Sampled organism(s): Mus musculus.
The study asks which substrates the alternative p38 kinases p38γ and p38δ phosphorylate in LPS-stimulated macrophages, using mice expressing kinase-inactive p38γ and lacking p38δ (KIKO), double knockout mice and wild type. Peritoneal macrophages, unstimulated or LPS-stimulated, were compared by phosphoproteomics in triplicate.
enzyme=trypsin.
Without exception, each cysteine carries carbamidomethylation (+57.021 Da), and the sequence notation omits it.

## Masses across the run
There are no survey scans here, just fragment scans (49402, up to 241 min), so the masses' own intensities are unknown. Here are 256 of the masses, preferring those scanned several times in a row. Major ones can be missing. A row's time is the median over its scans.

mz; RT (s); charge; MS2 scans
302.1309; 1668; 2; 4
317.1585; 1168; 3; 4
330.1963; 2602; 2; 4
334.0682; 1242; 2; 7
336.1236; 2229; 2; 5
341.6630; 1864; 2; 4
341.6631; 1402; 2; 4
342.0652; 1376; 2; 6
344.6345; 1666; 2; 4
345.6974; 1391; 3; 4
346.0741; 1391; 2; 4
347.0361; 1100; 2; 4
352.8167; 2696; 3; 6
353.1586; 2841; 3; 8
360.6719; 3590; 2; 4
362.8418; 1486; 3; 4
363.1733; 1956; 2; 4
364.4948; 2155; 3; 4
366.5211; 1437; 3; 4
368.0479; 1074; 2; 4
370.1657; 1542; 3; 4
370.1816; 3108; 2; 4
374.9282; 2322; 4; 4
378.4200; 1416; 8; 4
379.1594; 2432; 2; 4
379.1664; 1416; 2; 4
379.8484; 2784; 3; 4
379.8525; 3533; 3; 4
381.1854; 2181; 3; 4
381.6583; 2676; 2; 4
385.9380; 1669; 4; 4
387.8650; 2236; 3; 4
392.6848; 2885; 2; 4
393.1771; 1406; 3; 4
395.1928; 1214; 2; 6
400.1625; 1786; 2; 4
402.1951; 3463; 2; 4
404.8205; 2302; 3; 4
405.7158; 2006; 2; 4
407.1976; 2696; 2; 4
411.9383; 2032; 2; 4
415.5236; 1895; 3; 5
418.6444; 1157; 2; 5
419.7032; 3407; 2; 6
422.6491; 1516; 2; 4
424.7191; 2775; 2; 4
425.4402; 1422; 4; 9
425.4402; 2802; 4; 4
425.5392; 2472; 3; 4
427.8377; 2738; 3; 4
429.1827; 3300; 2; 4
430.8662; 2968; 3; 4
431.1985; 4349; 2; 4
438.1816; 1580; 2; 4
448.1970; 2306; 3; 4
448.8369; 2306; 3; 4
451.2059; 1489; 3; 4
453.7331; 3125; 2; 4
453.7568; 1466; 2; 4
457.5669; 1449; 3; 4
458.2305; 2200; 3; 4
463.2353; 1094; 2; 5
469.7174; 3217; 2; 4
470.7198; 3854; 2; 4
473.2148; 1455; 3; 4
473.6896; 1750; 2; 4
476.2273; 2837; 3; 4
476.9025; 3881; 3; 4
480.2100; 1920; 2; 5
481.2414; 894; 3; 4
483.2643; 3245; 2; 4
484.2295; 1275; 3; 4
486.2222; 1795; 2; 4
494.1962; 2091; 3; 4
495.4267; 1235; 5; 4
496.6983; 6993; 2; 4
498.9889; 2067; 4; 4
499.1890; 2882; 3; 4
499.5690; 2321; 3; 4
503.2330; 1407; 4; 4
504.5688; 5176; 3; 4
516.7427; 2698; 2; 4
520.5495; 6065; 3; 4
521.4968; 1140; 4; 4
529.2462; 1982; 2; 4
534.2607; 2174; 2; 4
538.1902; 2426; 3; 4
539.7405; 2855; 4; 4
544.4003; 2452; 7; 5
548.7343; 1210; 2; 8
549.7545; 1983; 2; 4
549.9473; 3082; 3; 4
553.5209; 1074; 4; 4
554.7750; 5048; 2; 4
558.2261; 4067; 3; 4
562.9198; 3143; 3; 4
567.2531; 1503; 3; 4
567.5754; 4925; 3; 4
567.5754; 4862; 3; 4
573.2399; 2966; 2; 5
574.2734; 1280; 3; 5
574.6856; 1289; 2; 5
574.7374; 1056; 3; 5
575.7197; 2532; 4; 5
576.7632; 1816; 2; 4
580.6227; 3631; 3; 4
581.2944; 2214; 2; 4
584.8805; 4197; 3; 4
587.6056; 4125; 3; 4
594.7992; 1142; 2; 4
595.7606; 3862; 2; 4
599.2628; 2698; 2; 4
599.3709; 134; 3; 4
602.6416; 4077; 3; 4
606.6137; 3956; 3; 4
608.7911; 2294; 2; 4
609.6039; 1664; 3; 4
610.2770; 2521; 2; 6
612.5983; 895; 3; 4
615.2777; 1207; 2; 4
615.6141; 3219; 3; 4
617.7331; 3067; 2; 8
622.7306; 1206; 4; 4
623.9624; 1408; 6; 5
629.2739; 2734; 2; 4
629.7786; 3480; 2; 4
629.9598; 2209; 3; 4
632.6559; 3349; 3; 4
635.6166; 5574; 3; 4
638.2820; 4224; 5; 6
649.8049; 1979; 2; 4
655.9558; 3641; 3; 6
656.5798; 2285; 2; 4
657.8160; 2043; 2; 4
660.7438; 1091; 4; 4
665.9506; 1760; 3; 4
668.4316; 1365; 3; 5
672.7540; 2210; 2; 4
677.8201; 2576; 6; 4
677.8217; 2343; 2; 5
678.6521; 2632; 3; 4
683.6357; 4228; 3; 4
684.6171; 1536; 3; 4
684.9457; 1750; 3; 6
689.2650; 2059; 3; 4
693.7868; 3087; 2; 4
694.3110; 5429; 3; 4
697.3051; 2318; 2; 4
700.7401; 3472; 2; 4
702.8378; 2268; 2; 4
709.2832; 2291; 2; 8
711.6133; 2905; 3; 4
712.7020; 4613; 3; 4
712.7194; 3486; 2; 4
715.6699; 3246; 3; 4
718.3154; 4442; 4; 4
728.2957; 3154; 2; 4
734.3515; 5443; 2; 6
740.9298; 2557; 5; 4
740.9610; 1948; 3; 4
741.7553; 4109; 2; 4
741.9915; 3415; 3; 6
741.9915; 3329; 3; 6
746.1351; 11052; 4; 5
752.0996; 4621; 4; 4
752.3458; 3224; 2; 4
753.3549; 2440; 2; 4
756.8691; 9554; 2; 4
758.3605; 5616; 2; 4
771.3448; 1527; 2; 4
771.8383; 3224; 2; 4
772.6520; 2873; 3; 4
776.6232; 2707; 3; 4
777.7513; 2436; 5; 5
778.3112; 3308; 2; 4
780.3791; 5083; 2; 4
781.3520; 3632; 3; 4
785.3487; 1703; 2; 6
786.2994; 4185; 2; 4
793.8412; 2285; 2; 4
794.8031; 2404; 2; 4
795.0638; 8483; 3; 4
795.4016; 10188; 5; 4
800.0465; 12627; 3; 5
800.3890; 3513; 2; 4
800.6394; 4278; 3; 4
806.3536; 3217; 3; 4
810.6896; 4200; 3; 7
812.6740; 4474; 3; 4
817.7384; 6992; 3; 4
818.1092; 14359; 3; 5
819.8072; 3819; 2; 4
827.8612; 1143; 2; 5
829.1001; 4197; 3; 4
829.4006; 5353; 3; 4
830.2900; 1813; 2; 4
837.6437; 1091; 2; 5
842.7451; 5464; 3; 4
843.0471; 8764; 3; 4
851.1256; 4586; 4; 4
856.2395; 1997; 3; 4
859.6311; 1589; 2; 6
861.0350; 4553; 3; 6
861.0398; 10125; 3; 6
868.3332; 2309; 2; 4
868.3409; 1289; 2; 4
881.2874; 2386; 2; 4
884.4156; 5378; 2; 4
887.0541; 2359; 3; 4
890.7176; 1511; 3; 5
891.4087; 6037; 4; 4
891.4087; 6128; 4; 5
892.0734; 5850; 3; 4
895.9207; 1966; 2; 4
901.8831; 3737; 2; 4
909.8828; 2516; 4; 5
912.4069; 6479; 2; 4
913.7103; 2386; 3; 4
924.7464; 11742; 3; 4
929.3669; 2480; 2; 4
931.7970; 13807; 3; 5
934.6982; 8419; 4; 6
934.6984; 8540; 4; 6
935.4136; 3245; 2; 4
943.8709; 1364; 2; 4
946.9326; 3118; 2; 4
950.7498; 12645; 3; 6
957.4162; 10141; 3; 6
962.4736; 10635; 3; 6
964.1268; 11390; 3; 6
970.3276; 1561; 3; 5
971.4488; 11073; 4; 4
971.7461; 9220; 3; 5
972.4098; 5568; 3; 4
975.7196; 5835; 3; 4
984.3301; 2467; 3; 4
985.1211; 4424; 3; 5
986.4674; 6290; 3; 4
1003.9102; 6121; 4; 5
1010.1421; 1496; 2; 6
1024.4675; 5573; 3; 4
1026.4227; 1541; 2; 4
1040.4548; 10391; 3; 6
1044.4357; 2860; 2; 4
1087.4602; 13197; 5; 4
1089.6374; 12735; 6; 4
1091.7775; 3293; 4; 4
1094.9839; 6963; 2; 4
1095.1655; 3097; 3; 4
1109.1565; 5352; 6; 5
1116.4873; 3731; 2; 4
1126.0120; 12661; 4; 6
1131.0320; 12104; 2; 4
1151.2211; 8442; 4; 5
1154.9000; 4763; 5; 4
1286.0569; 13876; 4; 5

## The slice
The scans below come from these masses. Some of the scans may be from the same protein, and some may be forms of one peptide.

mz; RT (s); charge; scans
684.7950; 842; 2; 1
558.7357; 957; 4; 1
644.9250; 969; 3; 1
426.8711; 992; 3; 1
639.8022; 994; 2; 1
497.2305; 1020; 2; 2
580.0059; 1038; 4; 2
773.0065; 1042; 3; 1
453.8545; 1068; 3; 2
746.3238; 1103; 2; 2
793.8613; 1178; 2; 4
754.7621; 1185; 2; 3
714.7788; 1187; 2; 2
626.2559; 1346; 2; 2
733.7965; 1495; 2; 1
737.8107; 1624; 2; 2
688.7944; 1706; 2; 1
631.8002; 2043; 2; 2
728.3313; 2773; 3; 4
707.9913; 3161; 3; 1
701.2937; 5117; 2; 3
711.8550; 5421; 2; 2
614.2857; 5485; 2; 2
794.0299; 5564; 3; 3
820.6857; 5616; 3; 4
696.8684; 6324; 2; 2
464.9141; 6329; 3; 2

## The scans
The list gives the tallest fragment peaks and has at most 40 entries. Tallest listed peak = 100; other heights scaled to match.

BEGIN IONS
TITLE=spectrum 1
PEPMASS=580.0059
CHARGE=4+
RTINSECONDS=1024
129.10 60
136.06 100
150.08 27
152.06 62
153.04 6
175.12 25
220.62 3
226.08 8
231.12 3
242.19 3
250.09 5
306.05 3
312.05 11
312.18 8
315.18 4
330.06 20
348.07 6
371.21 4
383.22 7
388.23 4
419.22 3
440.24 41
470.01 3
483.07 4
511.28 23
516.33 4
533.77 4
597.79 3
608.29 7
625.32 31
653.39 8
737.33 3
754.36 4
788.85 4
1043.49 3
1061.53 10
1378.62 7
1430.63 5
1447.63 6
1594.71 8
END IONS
Best hit: LKGNKHDDGTQS[Phospho]DSENAGAHR - 55% / LKGNKHDDGTQSDS[Phospho]ENAGAHR - 40%
Same sequence; the site is what is uncertain.
Source protein: Centrosomal protein of 170 kDa (Cep170, Q6A065)
Peak annotations (first sequence): 175.12: y1 | 220.62: y4(2+) | 242.19: b2 | 312.18: y2 | 383.22: y3 | 440.24: y4 | 511.28: y5 | 533.77: b10(2+) | 608.29: y6-17 | 625.32: y6 | 737.33: y7-17 | 754.36: y7 | 1378.62: b13-98 | 1594.71: b15-98

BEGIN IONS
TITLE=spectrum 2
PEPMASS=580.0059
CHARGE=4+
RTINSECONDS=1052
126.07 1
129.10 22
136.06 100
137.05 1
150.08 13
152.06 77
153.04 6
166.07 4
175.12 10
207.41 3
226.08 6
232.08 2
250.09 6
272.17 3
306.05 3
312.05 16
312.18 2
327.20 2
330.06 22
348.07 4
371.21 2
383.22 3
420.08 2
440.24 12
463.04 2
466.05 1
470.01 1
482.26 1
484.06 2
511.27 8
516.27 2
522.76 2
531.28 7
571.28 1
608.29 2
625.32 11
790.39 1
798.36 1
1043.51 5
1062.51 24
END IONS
Best hit: LKGNKHDDGTQS[Phospho]DSENAGAHR - 40% / LKGNKHDDGTQSDS[Phospho]ENAGAHR - 35% / LKGNKHDDGT[Phospho]QSDSENAGAHR - 20%
Same sequence; the site is what is uncertain.
Source protein: Centrosomal protein of 170 kDa (Cep170, Q6A065)
Peak annotations (first sequence): 175.12: y1 | 312.18: y2 | 383.22: y3 | 440.24: y4 | 511.27: y5 | 608.29: y6-17 | 625.32: y6

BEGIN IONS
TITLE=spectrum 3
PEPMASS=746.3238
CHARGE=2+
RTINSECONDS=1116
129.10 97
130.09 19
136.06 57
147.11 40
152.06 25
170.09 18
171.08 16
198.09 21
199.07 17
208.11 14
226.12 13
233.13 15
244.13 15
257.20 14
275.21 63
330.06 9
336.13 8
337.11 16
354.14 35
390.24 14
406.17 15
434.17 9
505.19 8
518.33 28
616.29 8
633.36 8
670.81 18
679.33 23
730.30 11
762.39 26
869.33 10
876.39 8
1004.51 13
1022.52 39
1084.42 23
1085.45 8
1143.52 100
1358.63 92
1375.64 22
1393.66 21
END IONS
Best hit: QSSS[Phospho]PYEDKDKK - 85% / QSS[Phospho]SPYEDKDKK - 10%
Same sequence; the site is what is uncertain.
Source protein: Serine/arginine repetitive matrix protein 2 (Srrm2, Q8BTI8)
Peak annotations (first sequence): 129.10: y1-18 | 130.09: y1-17 | 147.11: y1 | 198.09: b2-18 | 199.07: b2-17 | 257.20: y2-18 | 275.21: y2 | 390.24: y3 | 505.19: internal-PYED | 518.33: y4 | 633.36: y5 | 1004.51: y8-18 | 1022.52: y8

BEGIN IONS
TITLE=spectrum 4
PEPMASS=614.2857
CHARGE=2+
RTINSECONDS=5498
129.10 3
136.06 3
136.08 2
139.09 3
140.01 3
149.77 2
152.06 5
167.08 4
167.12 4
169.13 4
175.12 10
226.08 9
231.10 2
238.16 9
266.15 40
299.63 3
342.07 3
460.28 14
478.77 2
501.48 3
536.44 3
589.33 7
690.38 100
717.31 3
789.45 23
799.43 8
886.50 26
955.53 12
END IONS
Best hit: SSS[Phospho]PVTELTAR - 85% / SS[Phospho]SPVTELTAR - 5%
Same sequence; the site is what is uncertain.
Source protein: Serine/arginine repetitive matrix protein 2 (Srrm2, Q8BTI8)
Peak annotations (first sequence): 175.12: y1 | 231.10: internal-TE | 342.07: b3 | 460.28: y4 | 589.33: y5 | 690.38: y6 | 789.45: y7 | 886.50: y8 | 955.53: y9-98

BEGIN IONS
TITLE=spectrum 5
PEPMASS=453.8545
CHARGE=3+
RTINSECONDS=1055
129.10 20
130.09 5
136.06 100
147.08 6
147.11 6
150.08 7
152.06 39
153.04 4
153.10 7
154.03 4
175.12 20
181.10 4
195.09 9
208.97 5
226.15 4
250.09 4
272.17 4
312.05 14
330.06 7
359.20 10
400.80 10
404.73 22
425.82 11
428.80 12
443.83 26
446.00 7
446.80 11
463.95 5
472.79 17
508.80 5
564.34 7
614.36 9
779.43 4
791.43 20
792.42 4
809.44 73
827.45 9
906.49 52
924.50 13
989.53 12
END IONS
Best hit: S[Phospho]ST[Phospho]PPRQSPSR - 20% / SS[Phospho]T[Phospho]PPRQSPSR - 20% / SST[Phospho]PPRQS[Phospho]PSR - 15% / S[Phospho]STPPRQS[Phospho]PSR - 15%
Same sequence; the site is what is uncertain.
Source protein: Serine/arginine repetitive matrix protein 2 (Srrm2, Q8BTI8), if the peptide is right
Peak annotations (first sequence): 175.12: y1 | 359.20: y3 | 809.44: y7-18 | 827.45: y7 | 906.49: y8-18 | 924.50: y8

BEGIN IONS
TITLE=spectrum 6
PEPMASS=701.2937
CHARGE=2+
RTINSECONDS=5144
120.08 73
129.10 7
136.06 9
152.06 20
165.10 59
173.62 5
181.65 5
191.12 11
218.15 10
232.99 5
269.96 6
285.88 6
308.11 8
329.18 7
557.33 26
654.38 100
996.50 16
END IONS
Best hit: FCTGDS[Phospho]PPLEAK - 60% / FCT[Phospho]GDSPPLEAK - 30%
Same sequence; the site is what is uncertain.
Source protein: Ankyrin repeat domain-containing protein SOWAHC (Sowahc, Q8C0J6)
Peak annotations (first sequence): 120.08: immonium F | 129.10: y1-18 | 218.15: y2 | 308.11: b2 | 329.18: y3-18 | 557.33: y5 | 654.38: y6 | 996.50: y10-98

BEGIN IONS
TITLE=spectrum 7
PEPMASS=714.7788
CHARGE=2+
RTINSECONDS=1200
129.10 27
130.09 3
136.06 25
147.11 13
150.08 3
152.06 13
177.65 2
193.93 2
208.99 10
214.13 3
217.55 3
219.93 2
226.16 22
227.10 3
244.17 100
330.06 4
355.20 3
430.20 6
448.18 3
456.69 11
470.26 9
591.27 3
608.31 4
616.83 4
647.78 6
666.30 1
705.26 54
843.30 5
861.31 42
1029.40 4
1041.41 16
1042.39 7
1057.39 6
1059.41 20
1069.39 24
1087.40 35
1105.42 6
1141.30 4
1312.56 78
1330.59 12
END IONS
Best hit: GRSECDSS[Phospho]PEPK - 80% / GRSECDS[Phospho]SPEPK - 20%
Same sequence; the site is what is uncertain.
Source protein: Serine/arginine repetitive matrix protein 2 (Srrm2, Q8BTI8)
Peak annotations (first sequence): 129.10: y1-18 | 130.09: y1-17 | 147.11: y1 | 214.13: b2 | 226.16: y2-18 | 227.10: internal-PE | 244.17: y2 | 355.20: y3-18 | 430.20: b4 | 470.26: y4 | 705.26: b6 | 861.31: b8-98 | 1087.40: b10-98

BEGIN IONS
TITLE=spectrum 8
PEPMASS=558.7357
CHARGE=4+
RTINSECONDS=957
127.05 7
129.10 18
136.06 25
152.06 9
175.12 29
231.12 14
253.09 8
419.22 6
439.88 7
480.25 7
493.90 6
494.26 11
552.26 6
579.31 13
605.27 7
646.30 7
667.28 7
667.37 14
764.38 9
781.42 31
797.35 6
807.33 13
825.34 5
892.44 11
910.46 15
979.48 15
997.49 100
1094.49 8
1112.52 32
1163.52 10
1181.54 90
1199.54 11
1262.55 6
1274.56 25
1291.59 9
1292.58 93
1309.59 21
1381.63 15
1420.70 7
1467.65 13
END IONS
Best hit: GNKHDDGTQS[Phospho]DSENAGAHRR - 75% / GNKHDDGTQSDS[Phospho]ENAGAHRR - 15% / GNKHDDGT[Phospho]QSDSENAGAHRR - 10%
Same sequence; the site is what is uncertain.
Source protein: Centrosomal protein of 170 kDa (Cep170, Q6A065)
Peak annotations (first sequence): 175.12: y1 | 253.09: internal-HD | 419.22: b4-18 | 552.26: b5 | 579.31: y5-17 | 667.28: b6 | 667.37: y6 | 764.38: y7-17 | 781.42: y7 | 797.35: a8 | 807.33: b8-18 | 825.34: b8 | 892.44: y8-18 | 910.46: y8 | 979.48: y9-18 | 997.49: y9 | 1112.52: y10 | 1181.54: y11-98 | 1309.59: y12-98 | 1467.65: y14-98

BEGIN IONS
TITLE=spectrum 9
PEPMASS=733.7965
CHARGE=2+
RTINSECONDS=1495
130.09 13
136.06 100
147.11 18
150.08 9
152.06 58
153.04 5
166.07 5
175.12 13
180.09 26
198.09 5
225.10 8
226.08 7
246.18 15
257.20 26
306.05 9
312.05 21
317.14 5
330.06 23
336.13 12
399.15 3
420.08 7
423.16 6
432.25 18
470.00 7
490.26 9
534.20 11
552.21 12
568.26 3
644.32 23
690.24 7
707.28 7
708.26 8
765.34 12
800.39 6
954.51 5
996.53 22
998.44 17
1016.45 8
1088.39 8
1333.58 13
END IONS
Best hit: QSHSESS[Phospho]PDGEVK - 75% / QSHSES[Phospho]SPDGEVK - 25%
Same sequence; the site is what is uncertain.
Source protein: Serine/arginine repetitive matrix protein 2 (Srrm2, Q8BTI8)
Peak annotations (first sequence): 130.09: y1-17 | 147.11: y1 | 198.09: b2-18 | 246.18: y2 | 336.13: b3-17 | 399.15: internal-PDGE | 423.16: b4-17 | 432.25: y4 | 552.21: b5-17 | 644.32: y6 | 800.39: y8-98 | 1016.45: y10-98

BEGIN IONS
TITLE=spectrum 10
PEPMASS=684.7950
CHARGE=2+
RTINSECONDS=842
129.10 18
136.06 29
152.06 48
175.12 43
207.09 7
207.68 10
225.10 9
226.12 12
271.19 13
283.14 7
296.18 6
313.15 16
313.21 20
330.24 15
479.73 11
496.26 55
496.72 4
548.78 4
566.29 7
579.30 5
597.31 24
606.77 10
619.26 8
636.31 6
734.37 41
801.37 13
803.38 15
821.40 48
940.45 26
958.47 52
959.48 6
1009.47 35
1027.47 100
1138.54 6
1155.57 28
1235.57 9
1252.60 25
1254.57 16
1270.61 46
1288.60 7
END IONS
Best hit: DKS[Phospho]HSHTPSHR - 99%
Source protein: Serine/arginine repetitive matrix protein 2 (Srrm2, Q8BTI8)
Peak annotations: 175.12: y1 | 207.09: internal-HS-18 | 225.10: internal-HS | 226.12: b2-18 | 313.15: b3-98 | 479.73: y8(2+) | 496.26: y4 | 579.30: y5-18 | 597.31: y5 | 734.37: y6 | 803.38: y7-18 | 821.40: y7 | 940.45: y8-18 | 958.47: y8 | 1027.47: y9-98 | 1155.57: y10-98

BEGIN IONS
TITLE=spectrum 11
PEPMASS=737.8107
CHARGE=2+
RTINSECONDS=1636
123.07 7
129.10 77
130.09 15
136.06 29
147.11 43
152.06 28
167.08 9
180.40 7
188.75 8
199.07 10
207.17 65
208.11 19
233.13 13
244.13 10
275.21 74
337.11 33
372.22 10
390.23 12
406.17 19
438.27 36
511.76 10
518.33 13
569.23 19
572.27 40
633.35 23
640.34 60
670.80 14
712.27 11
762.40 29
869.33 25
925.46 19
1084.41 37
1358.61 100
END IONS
Relative to scan 3, the neutral mass is about 17.03 Da lighter. Recurring here: that scan's y1, y2, y3, y4 and y5.
Best hit: [Gln->pyro-Glu]-QSSS[Phospho]PYEDKDKK - 65% / [Gln->pyro-Glu]-QSS[Phospho]SPYEDKDKK - 30% / [Gln->pyro-Glu]-QS[Phospho]SSPYEDKDKK - 5%
Same sequence; the site is what is uncertain.
Source protein: Serine/arginine repetitive matrix protein 2 (Srrm2, Q8BTI8)
Peak annotations (first sequence): 129.10: y1-18 | 130.09: y1-17 | 147.11: y1 | 199.07: b2 | 275.21: y2 | 372.22: y3-18 | 390.23: y3 | 511.76: y8(2+) | 518.33: y4 | 633.35: y5 | 762.40: y6 | 925.46: y7

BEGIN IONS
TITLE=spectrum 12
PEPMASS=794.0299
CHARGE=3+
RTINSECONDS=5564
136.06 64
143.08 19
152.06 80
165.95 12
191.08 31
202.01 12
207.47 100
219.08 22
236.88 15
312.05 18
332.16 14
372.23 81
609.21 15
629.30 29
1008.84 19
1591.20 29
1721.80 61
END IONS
Best hit: SMLQTPPDQNLSGSKS[Phospho]PCPQK - 60% / SMLQTPPDQNLS[Phospho]GSKSPCPQK - 10% / SMLQTPPDQNLSGS[Phospho]KSPCPQK - 10% / SMLQT[Phospho]PPDQNLSGSKSPCPQK - 5%
Same sequence; the site is what is uncertain.
Source protein: Serine/arginine repetitive matrix protein 2 (Srrm2, Q8BTI8)
Peak annotations (first sequence): 191.08: a2 | 219.08: b2 | 332.16: b3 | 372.23: y3 | 629.30: y5 | 1721.80: y16-98

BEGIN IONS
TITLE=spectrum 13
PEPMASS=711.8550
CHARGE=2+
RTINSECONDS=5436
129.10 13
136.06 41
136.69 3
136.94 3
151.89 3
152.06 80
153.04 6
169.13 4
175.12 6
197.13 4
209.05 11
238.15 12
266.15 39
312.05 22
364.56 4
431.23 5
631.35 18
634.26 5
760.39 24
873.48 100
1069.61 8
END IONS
Best hit: VSS[Phospho]PVLETVQQR - 65% / VS[Phospho]SPVLETVQQR - 30%
Same sequence; the site is what is uncertain.
Source protein: Serine/arginine repetitive matrix protein 2 (Srrm2, Q8BTI8)
Peak annotations (first sequence): 175.12: y1 | 431.23: y3 | 631.35: y5 | 760.39: y6 | 873.48: y7 | 1069.61: y9

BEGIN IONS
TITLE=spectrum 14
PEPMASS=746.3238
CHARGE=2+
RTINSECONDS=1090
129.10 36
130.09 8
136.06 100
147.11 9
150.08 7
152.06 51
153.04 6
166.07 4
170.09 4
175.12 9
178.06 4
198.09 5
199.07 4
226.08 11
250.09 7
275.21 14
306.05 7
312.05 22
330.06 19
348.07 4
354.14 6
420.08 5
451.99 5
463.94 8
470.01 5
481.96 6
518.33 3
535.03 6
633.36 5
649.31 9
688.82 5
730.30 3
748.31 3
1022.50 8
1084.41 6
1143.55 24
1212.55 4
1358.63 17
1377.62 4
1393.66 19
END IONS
Same precursor as scan 3 and at about the same time. Recurring here: that scan's y1, y2, y4 and y5.
Best hit: QSSS[Phospho]PYEDKDKK - 55% / QSS[Phospho]SPYEDKDKK - 25% / QS[Phospho]SSPYEDKDKK - 10%
Same sequence; the site is what is uncertain.
Source protein: Serine/arginine repetitive matrix protein 2 (Srrm2, Q8BTI8)
Peak annotations (first sequence): 129.10: y1-18 | 130.09: y1-17 | 147.11: y1 | 198.09: b2-18 | 199.07: b2-17 | 275.21: y2 | 518.33: y4 | 633.36: y5

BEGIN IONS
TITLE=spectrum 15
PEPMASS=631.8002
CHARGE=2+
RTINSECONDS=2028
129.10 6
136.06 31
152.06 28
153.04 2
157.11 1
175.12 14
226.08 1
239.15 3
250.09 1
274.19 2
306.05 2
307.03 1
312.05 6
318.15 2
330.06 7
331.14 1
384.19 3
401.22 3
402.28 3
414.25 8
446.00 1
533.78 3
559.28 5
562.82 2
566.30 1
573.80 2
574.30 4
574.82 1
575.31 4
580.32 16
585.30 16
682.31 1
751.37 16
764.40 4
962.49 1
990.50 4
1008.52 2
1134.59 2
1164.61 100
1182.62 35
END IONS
Best hit: SAVRPS[Phospho]PSPER - 90%
Source protein: Serine/arginine repetitive matrix protein 2 (Srrm2, Q8BTI8)
Peak annotations: 157.11: y1-18 | 175.12: y1 | 331.14: b6-17(2+) | 384.19: y3-17 | 401.22: y3 | 414.25: b4 | 580.32: b6-98 | 585.30: y5 | 751.37: y7-98 | 764.40: b8-98 | 990.50: b10-98

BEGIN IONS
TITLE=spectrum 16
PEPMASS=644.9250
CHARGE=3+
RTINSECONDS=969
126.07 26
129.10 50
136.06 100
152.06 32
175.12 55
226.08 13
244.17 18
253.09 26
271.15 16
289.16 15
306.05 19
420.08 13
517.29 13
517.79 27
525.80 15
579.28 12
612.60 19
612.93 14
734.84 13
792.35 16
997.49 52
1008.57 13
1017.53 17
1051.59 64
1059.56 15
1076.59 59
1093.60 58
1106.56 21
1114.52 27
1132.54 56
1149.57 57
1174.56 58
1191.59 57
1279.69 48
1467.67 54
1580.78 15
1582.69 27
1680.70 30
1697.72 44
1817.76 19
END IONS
Best hit: HDDGT[Phospho]QSDSENAGAHRR - 65% / HDDGTQS[Phospho]DSENAGAHRR - 25%
Same sequence; the site is what is uncertain.
Source protein: Centrosomal protein of 170 kDa (Cep170, Q6A065)
Peak annotations (first sequence): 175.12: y1 | 253.09: b2 | 997.49: y9 | 1467.67: y14-98 | 1582.69: y15-98 | 1680.70: y15 | 1697.72: y16-98

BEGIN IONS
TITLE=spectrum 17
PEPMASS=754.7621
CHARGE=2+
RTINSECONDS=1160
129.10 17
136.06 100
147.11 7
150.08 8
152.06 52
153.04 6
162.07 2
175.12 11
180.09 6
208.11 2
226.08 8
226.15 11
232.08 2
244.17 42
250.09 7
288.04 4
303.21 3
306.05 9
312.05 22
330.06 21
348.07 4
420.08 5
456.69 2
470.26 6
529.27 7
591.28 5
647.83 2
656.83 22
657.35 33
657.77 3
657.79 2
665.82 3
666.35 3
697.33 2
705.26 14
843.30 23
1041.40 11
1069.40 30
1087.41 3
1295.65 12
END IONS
Best hit: GRSECDS[Phospho]S[Phospho]PEPK - 90%
Source protein: Serine/arginine repetitive matrix protein 2 (Srrm2, Q8BTI8)
Peak annotations: 129.10: y1-18 | 147.11: y1 | 226.15: y2-18 | 244.17: y2 | 470.26: y4 | 705.26: b6

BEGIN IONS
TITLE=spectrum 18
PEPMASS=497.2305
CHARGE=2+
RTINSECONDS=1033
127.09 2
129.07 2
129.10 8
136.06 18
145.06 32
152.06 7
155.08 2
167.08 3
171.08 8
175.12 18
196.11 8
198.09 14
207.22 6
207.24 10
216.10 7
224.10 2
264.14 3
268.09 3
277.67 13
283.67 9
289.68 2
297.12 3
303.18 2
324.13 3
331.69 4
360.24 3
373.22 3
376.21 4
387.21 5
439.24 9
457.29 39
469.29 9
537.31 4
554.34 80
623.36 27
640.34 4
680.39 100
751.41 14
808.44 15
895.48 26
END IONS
Best hit: SGAGS[Phospho]PPGKR - 99%
Source protein: Serine/arginine repetitive matrix protein 2 (Srrm2, Q8BTI8)
Peak annotations: 127.09: internal-PG-28 | 129.07: internal-GA | 145.06: b2 | 155.08: internal-PG | 175.12: y1 | 198.09: b3-18 | 216.10: b3 | 277.67: y5(2+) | 360.24: y3 | 376.21: y8-98(2+) | 457.29: y4 | 537.31: y5-17 | 554.34: y5 | 623.36: y6-98 | 680.39: y7-98 | 751.41: y8-98 | 808.44: y9-98

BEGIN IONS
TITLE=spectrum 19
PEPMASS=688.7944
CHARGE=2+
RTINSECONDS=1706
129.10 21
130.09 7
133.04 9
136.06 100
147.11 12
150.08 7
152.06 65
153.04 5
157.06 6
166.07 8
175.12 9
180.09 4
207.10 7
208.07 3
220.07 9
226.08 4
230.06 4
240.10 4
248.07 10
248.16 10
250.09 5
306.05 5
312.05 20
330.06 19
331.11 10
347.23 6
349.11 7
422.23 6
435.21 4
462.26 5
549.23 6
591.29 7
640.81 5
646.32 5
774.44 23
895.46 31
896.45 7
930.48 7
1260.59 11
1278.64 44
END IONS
Best hit: CSTSS[Phospho]PSKDVTK - 95% / CSTS[Phospho]SPSKDVTK - 5%
Same sequence; the site is what is uncertain.
Source protein: Centrosomal protein of 170 kDa (Cep170, Q6A065)
Peak annotations (first sequence): 129.10: y1-18 | 130.09: y1-17 | 133.04: a1 | 147.11: y1 | 220.07: a2 | 230.06: b2-18 | 248.07: b2 | 248.16: y2 | 331.11: b3-18 | 347.23: y3 | 349.11: b3 | 422.23: y8-98(2+) | 462.26: y4 | 774.44: y7 | 930.48: y9-98

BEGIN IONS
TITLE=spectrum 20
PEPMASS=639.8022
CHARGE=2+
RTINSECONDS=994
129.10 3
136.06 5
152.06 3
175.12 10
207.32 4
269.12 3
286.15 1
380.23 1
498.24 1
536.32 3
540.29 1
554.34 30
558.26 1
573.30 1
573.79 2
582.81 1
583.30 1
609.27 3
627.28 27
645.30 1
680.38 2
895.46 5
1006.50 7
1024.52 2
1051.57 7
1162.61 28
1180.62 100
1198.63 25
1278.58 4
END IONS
Best hit: ERSGAGS[Phospho]PPGKR - 99%
Source protein: Serine/arginine repetitive matrix protein 2 (Srrm2, Q8BTI8)
Peak annotations: 175.12: y1 | 269.12: b2-17 | 286.15: b2 | 380.23: internal-PPGK | 554.34: y5 | 558.26: b6 | 627.28: b7-98 | 680.38: y7-98 | 1006.50: b11-98 | 1051.57: y11-98

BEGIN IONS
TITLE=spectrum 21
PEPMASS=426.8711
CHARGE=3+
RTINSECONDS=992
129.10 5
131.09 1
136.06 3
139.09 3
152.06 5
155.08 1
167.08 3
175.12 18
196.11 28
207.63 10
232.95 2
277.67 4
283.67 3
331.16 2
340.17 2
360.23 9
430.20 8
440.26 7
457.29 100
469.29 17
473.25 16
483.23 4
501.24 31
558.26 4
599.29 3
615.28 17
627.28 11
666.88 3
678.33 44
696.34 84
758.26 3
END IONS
Relative to scan 18, the neutral mass is about 285.15 Da heavier. Shared peaks include scan 18's y1, y3, y4 and y5(2+). Moved by the same mass: that scan's b2 to 430.20 (b4 here), b3 to 501.24 (b5 here).
Best hit: ERSGAGS[Phospho]PPGKR - 99%
Source protein: Serine/arginine repetitive matrix protein 2 (Srrm2, Q8BTI8)
Peak annotations: 155.08: internal-PG | 175.12: y1 | 277.67: y5(2+) | 360.23: y3 | 430.20: b4 | 440.26: y4-17 | 457.29: y4 | 473.25: a5 | 483.23: b5-18 | 501.24: b5 | 558.26: b6 | 627.28: b7-98

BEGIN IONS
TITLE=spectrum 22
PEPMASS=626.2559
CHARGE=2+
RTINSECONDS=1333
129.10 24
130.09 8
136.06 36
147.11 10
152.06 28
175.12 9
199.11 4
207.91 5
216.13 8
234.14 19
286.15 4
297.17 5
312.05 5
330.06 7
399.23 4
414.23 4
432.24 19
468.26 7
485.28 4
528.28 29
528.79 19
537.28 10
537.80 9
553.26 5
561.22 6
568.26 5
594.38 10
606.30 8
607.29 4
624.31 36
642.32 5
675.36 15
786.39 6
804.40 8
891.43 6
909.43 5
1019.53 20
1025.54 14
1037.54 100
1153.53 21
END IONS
Best hit: REIS[Phospho]SS[Phospho]PTSK - 50% / REISS[Phospho]S[Phospho]PTSK - 15% / REIS[Phospho]S[Phospho]SPTSK - 15% / REISSS[Phospho]PT[Phospho]SK - 5%
Same sequence; the site is what is uncertain.
Source protein: Serine/arginine repetitive matrix protein 2 (Srrm2, Q8BTI8)
Peak annotations (first sequence): 129.10: y1-18 | 130.09: y1-17 | 147.11: y1 | 216.13: y2-18 | 234.14: y2 | 286.15: b2 | 399.23: b3 | 414.23: y4-18 | 432.24: y4 | 468.26: b4-98

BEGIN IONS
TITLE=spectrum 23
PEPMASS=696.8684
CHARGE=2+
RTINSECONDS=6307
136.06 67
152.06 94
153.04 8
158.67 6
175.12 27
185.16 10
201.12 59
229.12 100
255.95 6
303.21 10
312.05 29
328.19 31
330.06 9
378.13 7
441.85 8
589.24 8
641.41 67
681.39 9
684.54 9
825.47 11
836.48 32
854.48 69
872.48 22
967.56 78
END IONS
Best hit: DLVLGSS[Phospho]PQLKR - 75% / DLVLGS[Phospho]SPQLKR - 20%
Same sequence; the site is what is uncertain.
Source protein: Ankyrin repeat domain-containing protein SOWAHC (Sowahc, Q8C0J6)
Peak annotations (first sequence): 175.12: y1 | 201.12: a2 | 229.12: b2 | 303.21: y2 | 328.19: b3 | 641.41: y5 | 854.48: y8-98 | 967.56: y9-98

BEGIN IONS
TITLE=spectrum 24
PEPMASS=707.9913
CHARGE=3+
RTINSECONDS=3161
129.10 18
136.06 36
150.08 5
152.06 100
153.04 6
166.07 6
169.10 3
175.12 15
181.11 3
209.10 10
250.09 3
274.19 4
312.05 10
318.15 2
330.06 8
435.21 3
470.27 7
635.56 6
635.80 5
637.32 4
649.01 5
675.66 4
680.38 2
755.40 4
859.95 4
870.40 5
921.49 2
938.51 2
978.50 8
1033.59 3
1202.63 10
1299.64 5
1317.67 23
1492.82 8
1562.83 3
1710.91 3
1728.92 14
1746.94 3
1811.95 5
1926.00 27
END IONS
Best hit: HASSS[Phospho]PES[Phospho]LKPTPAPGSRR - 25% / HAS[Phospho]SS[Phospho]PESLKPTPAPGSRR - 15% / HASS[Phospho]S[Phospho]PESLKPTPAPGSRR - 10% / HAS[Phospho]S[Phospho]SPESLKPTPAPGSRR - 5%
Same sequence; the site is what is uncertain.
Source protein: Serine/arginine repetitive matrix protein 2 (Srrm2, Q8BTI8), if the peptide is right
Peak annotations (first sequence): 175.12: y1 | 181.11: a2 | 209.10: b2 | 870.40: y15(2+) | 921.49: y9-17 | 938.51: y9

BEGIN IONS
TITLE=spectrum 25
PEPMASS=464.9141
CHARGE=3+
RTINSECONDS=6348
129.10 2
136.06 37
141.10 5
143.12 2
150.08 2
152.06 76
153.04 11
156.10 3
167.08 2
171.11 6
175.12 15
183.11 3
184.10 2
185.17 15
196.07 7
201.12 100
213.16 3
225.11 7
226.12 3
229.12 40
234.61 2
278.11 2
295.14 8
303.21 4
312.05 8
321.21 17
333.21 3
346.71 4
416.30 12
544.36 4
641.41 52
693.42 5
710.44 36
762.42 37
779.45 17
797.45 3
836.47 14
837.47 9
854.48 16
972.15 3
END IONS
Best hit: DLVLGSS[Phospho]PQLKR - 85% / DLVLGS[Phospho]SPQLKR - 15%
Same sequence; the site is what is uncertain.
Source protein: Ankyrin repeat domain-containing protein SOWAHC (Sowahc, Q8C0J6)
Peak annotations (first sequence): 143.12: internal-LG-28 | 171.11: internal-LG | 175.12: y1 | 185.17: internal-LV-28 | 201.12: a2 | 213.16: internal-LV | 226.12: internal-PQ | 229.12: b2 | 303.21: y2 | 321.21: y5(2+) | 416.30: y3 | 544.36: y4 | 641.41: y5 | 710.44: y6-98 | 854.48: y8-98

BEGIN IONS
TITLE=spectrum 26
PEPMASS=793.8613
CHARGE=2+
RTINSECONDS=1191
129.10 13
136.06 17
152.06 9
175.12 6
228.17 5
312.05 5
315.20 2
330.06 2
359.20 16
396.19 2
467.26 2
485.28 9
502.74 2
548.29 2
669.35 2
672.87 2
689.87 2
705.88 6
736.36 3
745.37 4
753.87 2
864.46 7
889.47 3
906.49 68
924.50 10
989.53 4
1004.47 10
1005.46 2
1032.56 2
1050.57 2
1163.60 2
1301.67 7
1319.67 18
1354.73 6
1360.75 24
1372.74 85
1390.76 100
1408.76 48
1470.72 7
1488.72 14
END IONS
Best hit: VKSST[Phospho]PPRQS[Phospho]PSR - 65% / VKSS[Phospho]TPPRQS[Phospho]PSR - 15% / VKSST[Phospho]PPRQSPS[Phospho]R - 5%
Same sequence; the site is what is uncertain.
Source protein: Serine/arginine repetitive matrix protein 2 (Srrm2, Q8BTI8)
Peak annotations (first sequence): 175.12: y1 | 228.17: b2 | 315.20: b3 | 359.20: y3 | 485.28: b5-98 | 502.74: y8(2+) | 906.49: y8-98 | 1004.47: y8

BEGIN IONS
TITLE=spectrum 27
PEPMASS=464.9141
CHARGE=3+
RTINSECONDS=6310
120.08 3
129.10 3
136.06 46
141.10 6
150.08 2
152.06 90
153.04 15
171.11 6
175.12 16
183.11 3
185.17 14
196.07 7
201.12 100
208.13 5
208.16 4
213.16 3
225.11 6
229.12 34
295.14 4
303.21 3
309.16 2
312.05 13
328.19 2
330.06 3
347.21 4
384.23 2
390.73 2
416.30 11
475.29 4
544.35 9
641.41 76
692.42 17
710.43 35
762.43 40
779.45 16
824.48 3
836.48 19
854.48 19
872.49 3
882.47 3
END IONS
Same precursor as scan 25. Shared peaks include that scan's b2, y1, y2, y3, y4 and y5.
Best hit: DLVLGSS[Phospho]PQLKR - 90% / DLVLGS[Phospho]SPQLKR - 5%
Same sequence; the site is what is uncertain.
Source protein: Ankyrin repeat domain-containing protein SOWAHC (Sowahc, Q8C0J6)
Peak annotations (first sequence): 171.11: internal-LG | 175.12: y1 | 185.17: internal-LV-28 | 201.12: a2 | 213.16: internal-LV | 229.12: b2 | 303.21: y2 | 328.19: b3 | 416.30: y3 | 544.35: y4 | 641.41: y5 | 710.43: y6-98 | 854.48: y8-98

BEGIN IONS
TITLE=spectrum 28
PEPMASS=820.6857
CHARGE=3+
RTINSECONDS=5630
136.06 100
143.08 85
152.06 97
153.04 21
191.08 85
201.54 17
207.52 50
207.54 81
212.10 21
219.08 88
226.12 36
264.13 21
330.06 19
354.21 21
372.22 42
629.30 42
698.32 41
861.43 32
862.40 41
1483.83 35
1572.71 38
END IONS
Best hit: SMLQT[Phospho]PPDQNLSGSKS[Phospho]PCPQK - 70% / SMLQTPPDQNLS[Phospho]GSKS[Phospho]PCPQK - 10%
Same sequence; the site is what is uncertain.
Source protein: Serine/arginine repetitive matrix protein 2 (Srrm2, Q8BTI8), if the peptide is right
Peak annotations (first sequence): 191.08: a2 | 219.08: b2 | 354.21: y3-18 | 372.22: y3 | 629.30: y5 | 698.32: y6-98 | 861.43: y16-98(2+)

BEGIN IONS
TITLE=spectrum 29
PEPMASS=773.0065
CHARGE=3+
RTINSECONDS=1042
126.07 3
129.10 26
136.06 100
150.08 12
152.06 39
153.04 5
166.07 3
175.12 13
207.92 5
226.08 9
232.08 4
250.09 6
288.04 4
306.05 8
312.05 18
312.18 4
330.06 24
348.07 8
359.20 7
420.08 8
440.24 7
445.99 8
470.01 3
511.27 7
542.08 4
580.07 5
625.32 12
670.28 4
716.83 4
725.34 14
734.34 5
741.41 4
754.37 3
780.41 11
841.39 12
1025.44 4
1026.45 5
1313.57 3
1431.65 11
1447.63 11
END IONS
Best hit: LKGNKHDDGTQS[Phospho]DSENAGAHR - 80% / LKGNKHDDGT[Phospho]QSDSENAGAHR - 5%
Same sequence; the site is what is uncertain.
Source protein: Centrosomal protein of 170 kDa (Cep170, Q6A065)
Peak annotations (first sequence): 175.12: y1 | 312.18: y2 | 440.24: y4 | 511.27: y5 | 625.32: y6 | 841.39: y8 | 1025.44: y10-98

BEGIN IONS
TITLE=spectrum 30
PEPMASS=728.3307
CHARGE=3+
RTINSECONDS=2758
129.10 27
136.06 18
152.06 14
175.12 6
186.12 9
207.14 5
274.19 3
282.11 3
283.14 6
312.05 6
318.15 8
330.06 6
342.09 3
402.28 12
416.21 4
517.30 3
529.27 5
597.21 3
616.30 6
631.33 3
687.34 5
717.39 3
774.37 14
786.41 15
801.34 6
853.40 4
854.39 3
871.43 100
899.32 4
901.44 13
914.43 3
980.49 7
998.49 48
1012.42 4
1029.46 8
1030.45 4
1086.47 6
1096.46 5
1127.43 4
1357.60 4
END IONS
Best hit: S[Phospho]RSGSSQELDGKPSASPQER - 35% / SRSGS[Phospho]SQELDGKPSASPQER - 25% / SRSGSS[Phospho]QELDGKPSASPQER - 20% / SRS[Phospho]GSSQELDGKPSASPQER - 20%
Same sequence; the site is what is uncertain.
Source protein: Serine/arginine repetitive matrix protein 2 (Srrm2, Q8BTI8)
Peak annotations (first sequence): 175.12: y1 | 186.12: internal-GK | 529.27: y4 | 616.30: y5 | 687.34: y6 | 774.37: y7 | 801.34: b8-98 | 853.40: y8-18 | 854.39: y8-17 | 871.43: y8 | 899.32: b8 | 914.43: b9-98 | 1012.42: b9 | 1029.46: b10-98 | 1086.47: b11-98 | 1127.43: b10

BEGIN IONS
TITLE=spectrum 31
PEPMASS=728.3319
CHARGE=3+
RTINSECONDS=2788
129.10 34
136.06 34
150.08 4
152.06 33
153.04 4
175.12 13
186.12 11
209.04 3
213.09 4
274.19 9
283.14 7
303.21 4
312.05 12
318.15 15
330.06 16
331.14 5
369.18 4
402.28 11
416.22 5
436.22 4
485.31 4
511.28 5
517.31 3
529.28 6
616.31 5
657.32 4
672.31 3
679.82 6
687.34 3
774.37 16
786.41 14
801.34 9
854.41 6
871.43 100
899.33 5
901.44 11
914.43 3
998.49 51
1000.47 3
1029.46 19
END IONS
Best hit: SRSGS[Phospho]SQELDGKPSASPQER - 25% / S[Phospho]RSGSSQELDGKPSASPQER - 25% / SRSGSS[Phospho]QELDGKPSASPQER - 25% / SRS[Phospho]GSSQELDGKPSASPQER - 20%
Same sequence; the site is what is uncertain.
Source protein: Serine/arginine repetitive matrix protein 2 (Srrm2, Q8BTI8)
Peak annotations (first sequence): 175.12: y1 | 436.22: y8(2+) | 529.28: y4 | 616.31: y5 | 672.31: b7-98 | 687.34: y6 | 774.37: y7 | 801.34: b8-98 | 854.41: y8-17 | 871.43: y8 | 899.33: b8 | 914.43: b9-98 | 1029.46: b10-98

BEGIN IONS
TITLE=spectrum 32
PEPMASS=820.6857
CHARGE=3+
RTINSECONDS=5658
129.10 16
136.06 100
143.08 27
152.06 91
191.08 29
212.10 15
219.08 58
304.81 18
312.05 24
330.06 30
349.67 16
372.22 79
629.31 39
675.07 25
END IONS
Best hit: SMLQT[Phospho]PPDQNLSGSKS[Phospho]PCPQK - 25% / SMLQTPPDQNLS[Phospho]GSKS[Phospho]PCPQK - 10% / SMLQTPPDQNLSGS[Phospho]KS[Phospho]PCPQK - 10% / SMLQT[Phospho]PPDQNLS[Phospho]GSKSPCPQK - 5%
Same sequence; the site is what is uncertain.
Source protein: Serine/arginine repetitive matrix protein 2 (Srrm2, Q8BTI8), if the peptide is right
Peak annotations (first sequence): 129.10: y1-18 | 191.08: a2 | 219.08: b2 | 349.67: y6-98(2+) | 372.22: y3 | 629.31: y5

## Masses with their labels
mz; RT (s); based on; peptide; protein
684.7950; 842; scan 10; DKS[Phospho]HSHTPSHR; Srrm2
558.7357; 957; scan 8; GNKHDDGTQS[Phospho]DSENAGAHRR (site uncertain); Cep170
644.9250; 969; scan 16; HDDGT[Phospho]QSDSENAGAHRR (site uncertain); Cep170
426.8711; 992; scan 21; ERSGAGS[Phospho]PPGKR; Srrm2
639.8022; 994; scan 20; ERSGAGS[Phospho]PPGKR; Srrm2
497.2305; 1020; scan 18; SGAGS[Phospho]PPGKR; Srrm2
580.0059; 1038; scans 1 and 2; LKGNKHDDGTQS[Phospho]DSENAGAHR (site uncertain); Cep170
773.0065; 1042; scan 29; LKGNKHDDGTQS[Phospho]DSENAGAHR (site uncertain); Cep170
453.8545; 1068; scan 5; S[Phospho]ST[Phospho]PPRQSPSR (only a guess); Srrm2, if the peptide is right
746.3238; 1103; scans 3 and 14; QSSS[Phospho]PYEDKDKK (site uncertain); Srrm2
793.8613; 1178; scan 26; VKSST[Phospho]PPRQS[Phospho]PSR (site uncertain); Srrm2
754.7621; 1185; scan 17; GRSECDS[Phospho]S[Phospho]PEPK; Srrm2
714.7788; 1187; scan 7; GRSECDSS[Phospho]PEPK (site uncertain); Srrm2
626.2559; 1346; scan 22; REIS[Phospho]SS[Phospho]PTSK (site uncertain); Srrm2
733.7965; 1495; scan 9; QSHSESS[Phospho]PDGEVK (site uncertain); Srrm2
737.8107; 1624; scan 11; [Gln->pyro-Glu]-QSSS[Phospho]PYEDKDKK (site uncertain); Srrm2
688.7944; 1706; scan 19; CSTSS[Phospho]PSKDVTK (site uncertain); Cep170
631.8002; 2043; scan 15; SAVRPS[Phospho]PSPER; Srrm2
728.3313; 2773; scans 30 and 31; S[Phospho]RSGSSQELDGKPSASPQER (site uncertain); Srrm2
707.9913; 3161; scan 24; HASSS[Phospho]PES[Phospho]LKPTPAPGSRR (only a guess); Srrm2, if the peptide is right
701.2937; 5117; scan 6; FCTGDS[Phospho]PPLEAK (site uncertain); Sowahc
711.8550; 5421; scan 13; VSS[Phospho]PVLETVQQR (site uncertain); Srrm2
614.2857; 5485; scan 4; SSS[Phospho]PVTELTAR (site uncertain); Srrm2
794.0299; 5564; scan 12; SMLQTPPDQNLSGSKS[Phospho]PCPQK (site uncertain); Srrm2
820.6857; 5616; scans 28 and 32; SMLQT[Phospho]PPDQNLSGSKS[Phospho]PCPQK (uncertain); Srrm2, if the peptide is right
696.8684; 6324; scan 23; DLVLGSS[Phospho]PQLKR (site uncertain); Sowahc
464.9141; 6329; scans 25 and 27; DLVLGSS[Phospho]PQLKR (site uncertain); Sowahc

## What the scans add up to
- Scans 1, 2, 8, 16, 19 and 29: 4 peptides of Centrosomal protein of 170 kDa (Cep170, Q6A065). These scans cover residues 367-388 and 959-970 of its 1588 residues.
- Scans 3, 4, 7, 9, 10, 11, 12, 13, 14, 15, 17, 18, 20, 21, 22, 26, 30 and 31: 13 peptides of Serine/arginine repetitive matrix protein 2 (Srrm2, Q8BTI8). These scans cover residues 330-341, 344-354, 449-458, 468-478, 845-857, 873-885, 969-989, 1066-1076, 1173-1184, 1358-1369, 1432-1443 and 1493-1512 of its 2703 residues. Scans 5, 24, 28 and 32 may belong here too.
- Scans 6, 23, 25 and 27: 2 peptides of Ankyrin repeat domain-containing protein SOWAHC (Sowahc, Q8C0J6). These scans cover residues 77-88 and 199-210 of its 512 residues.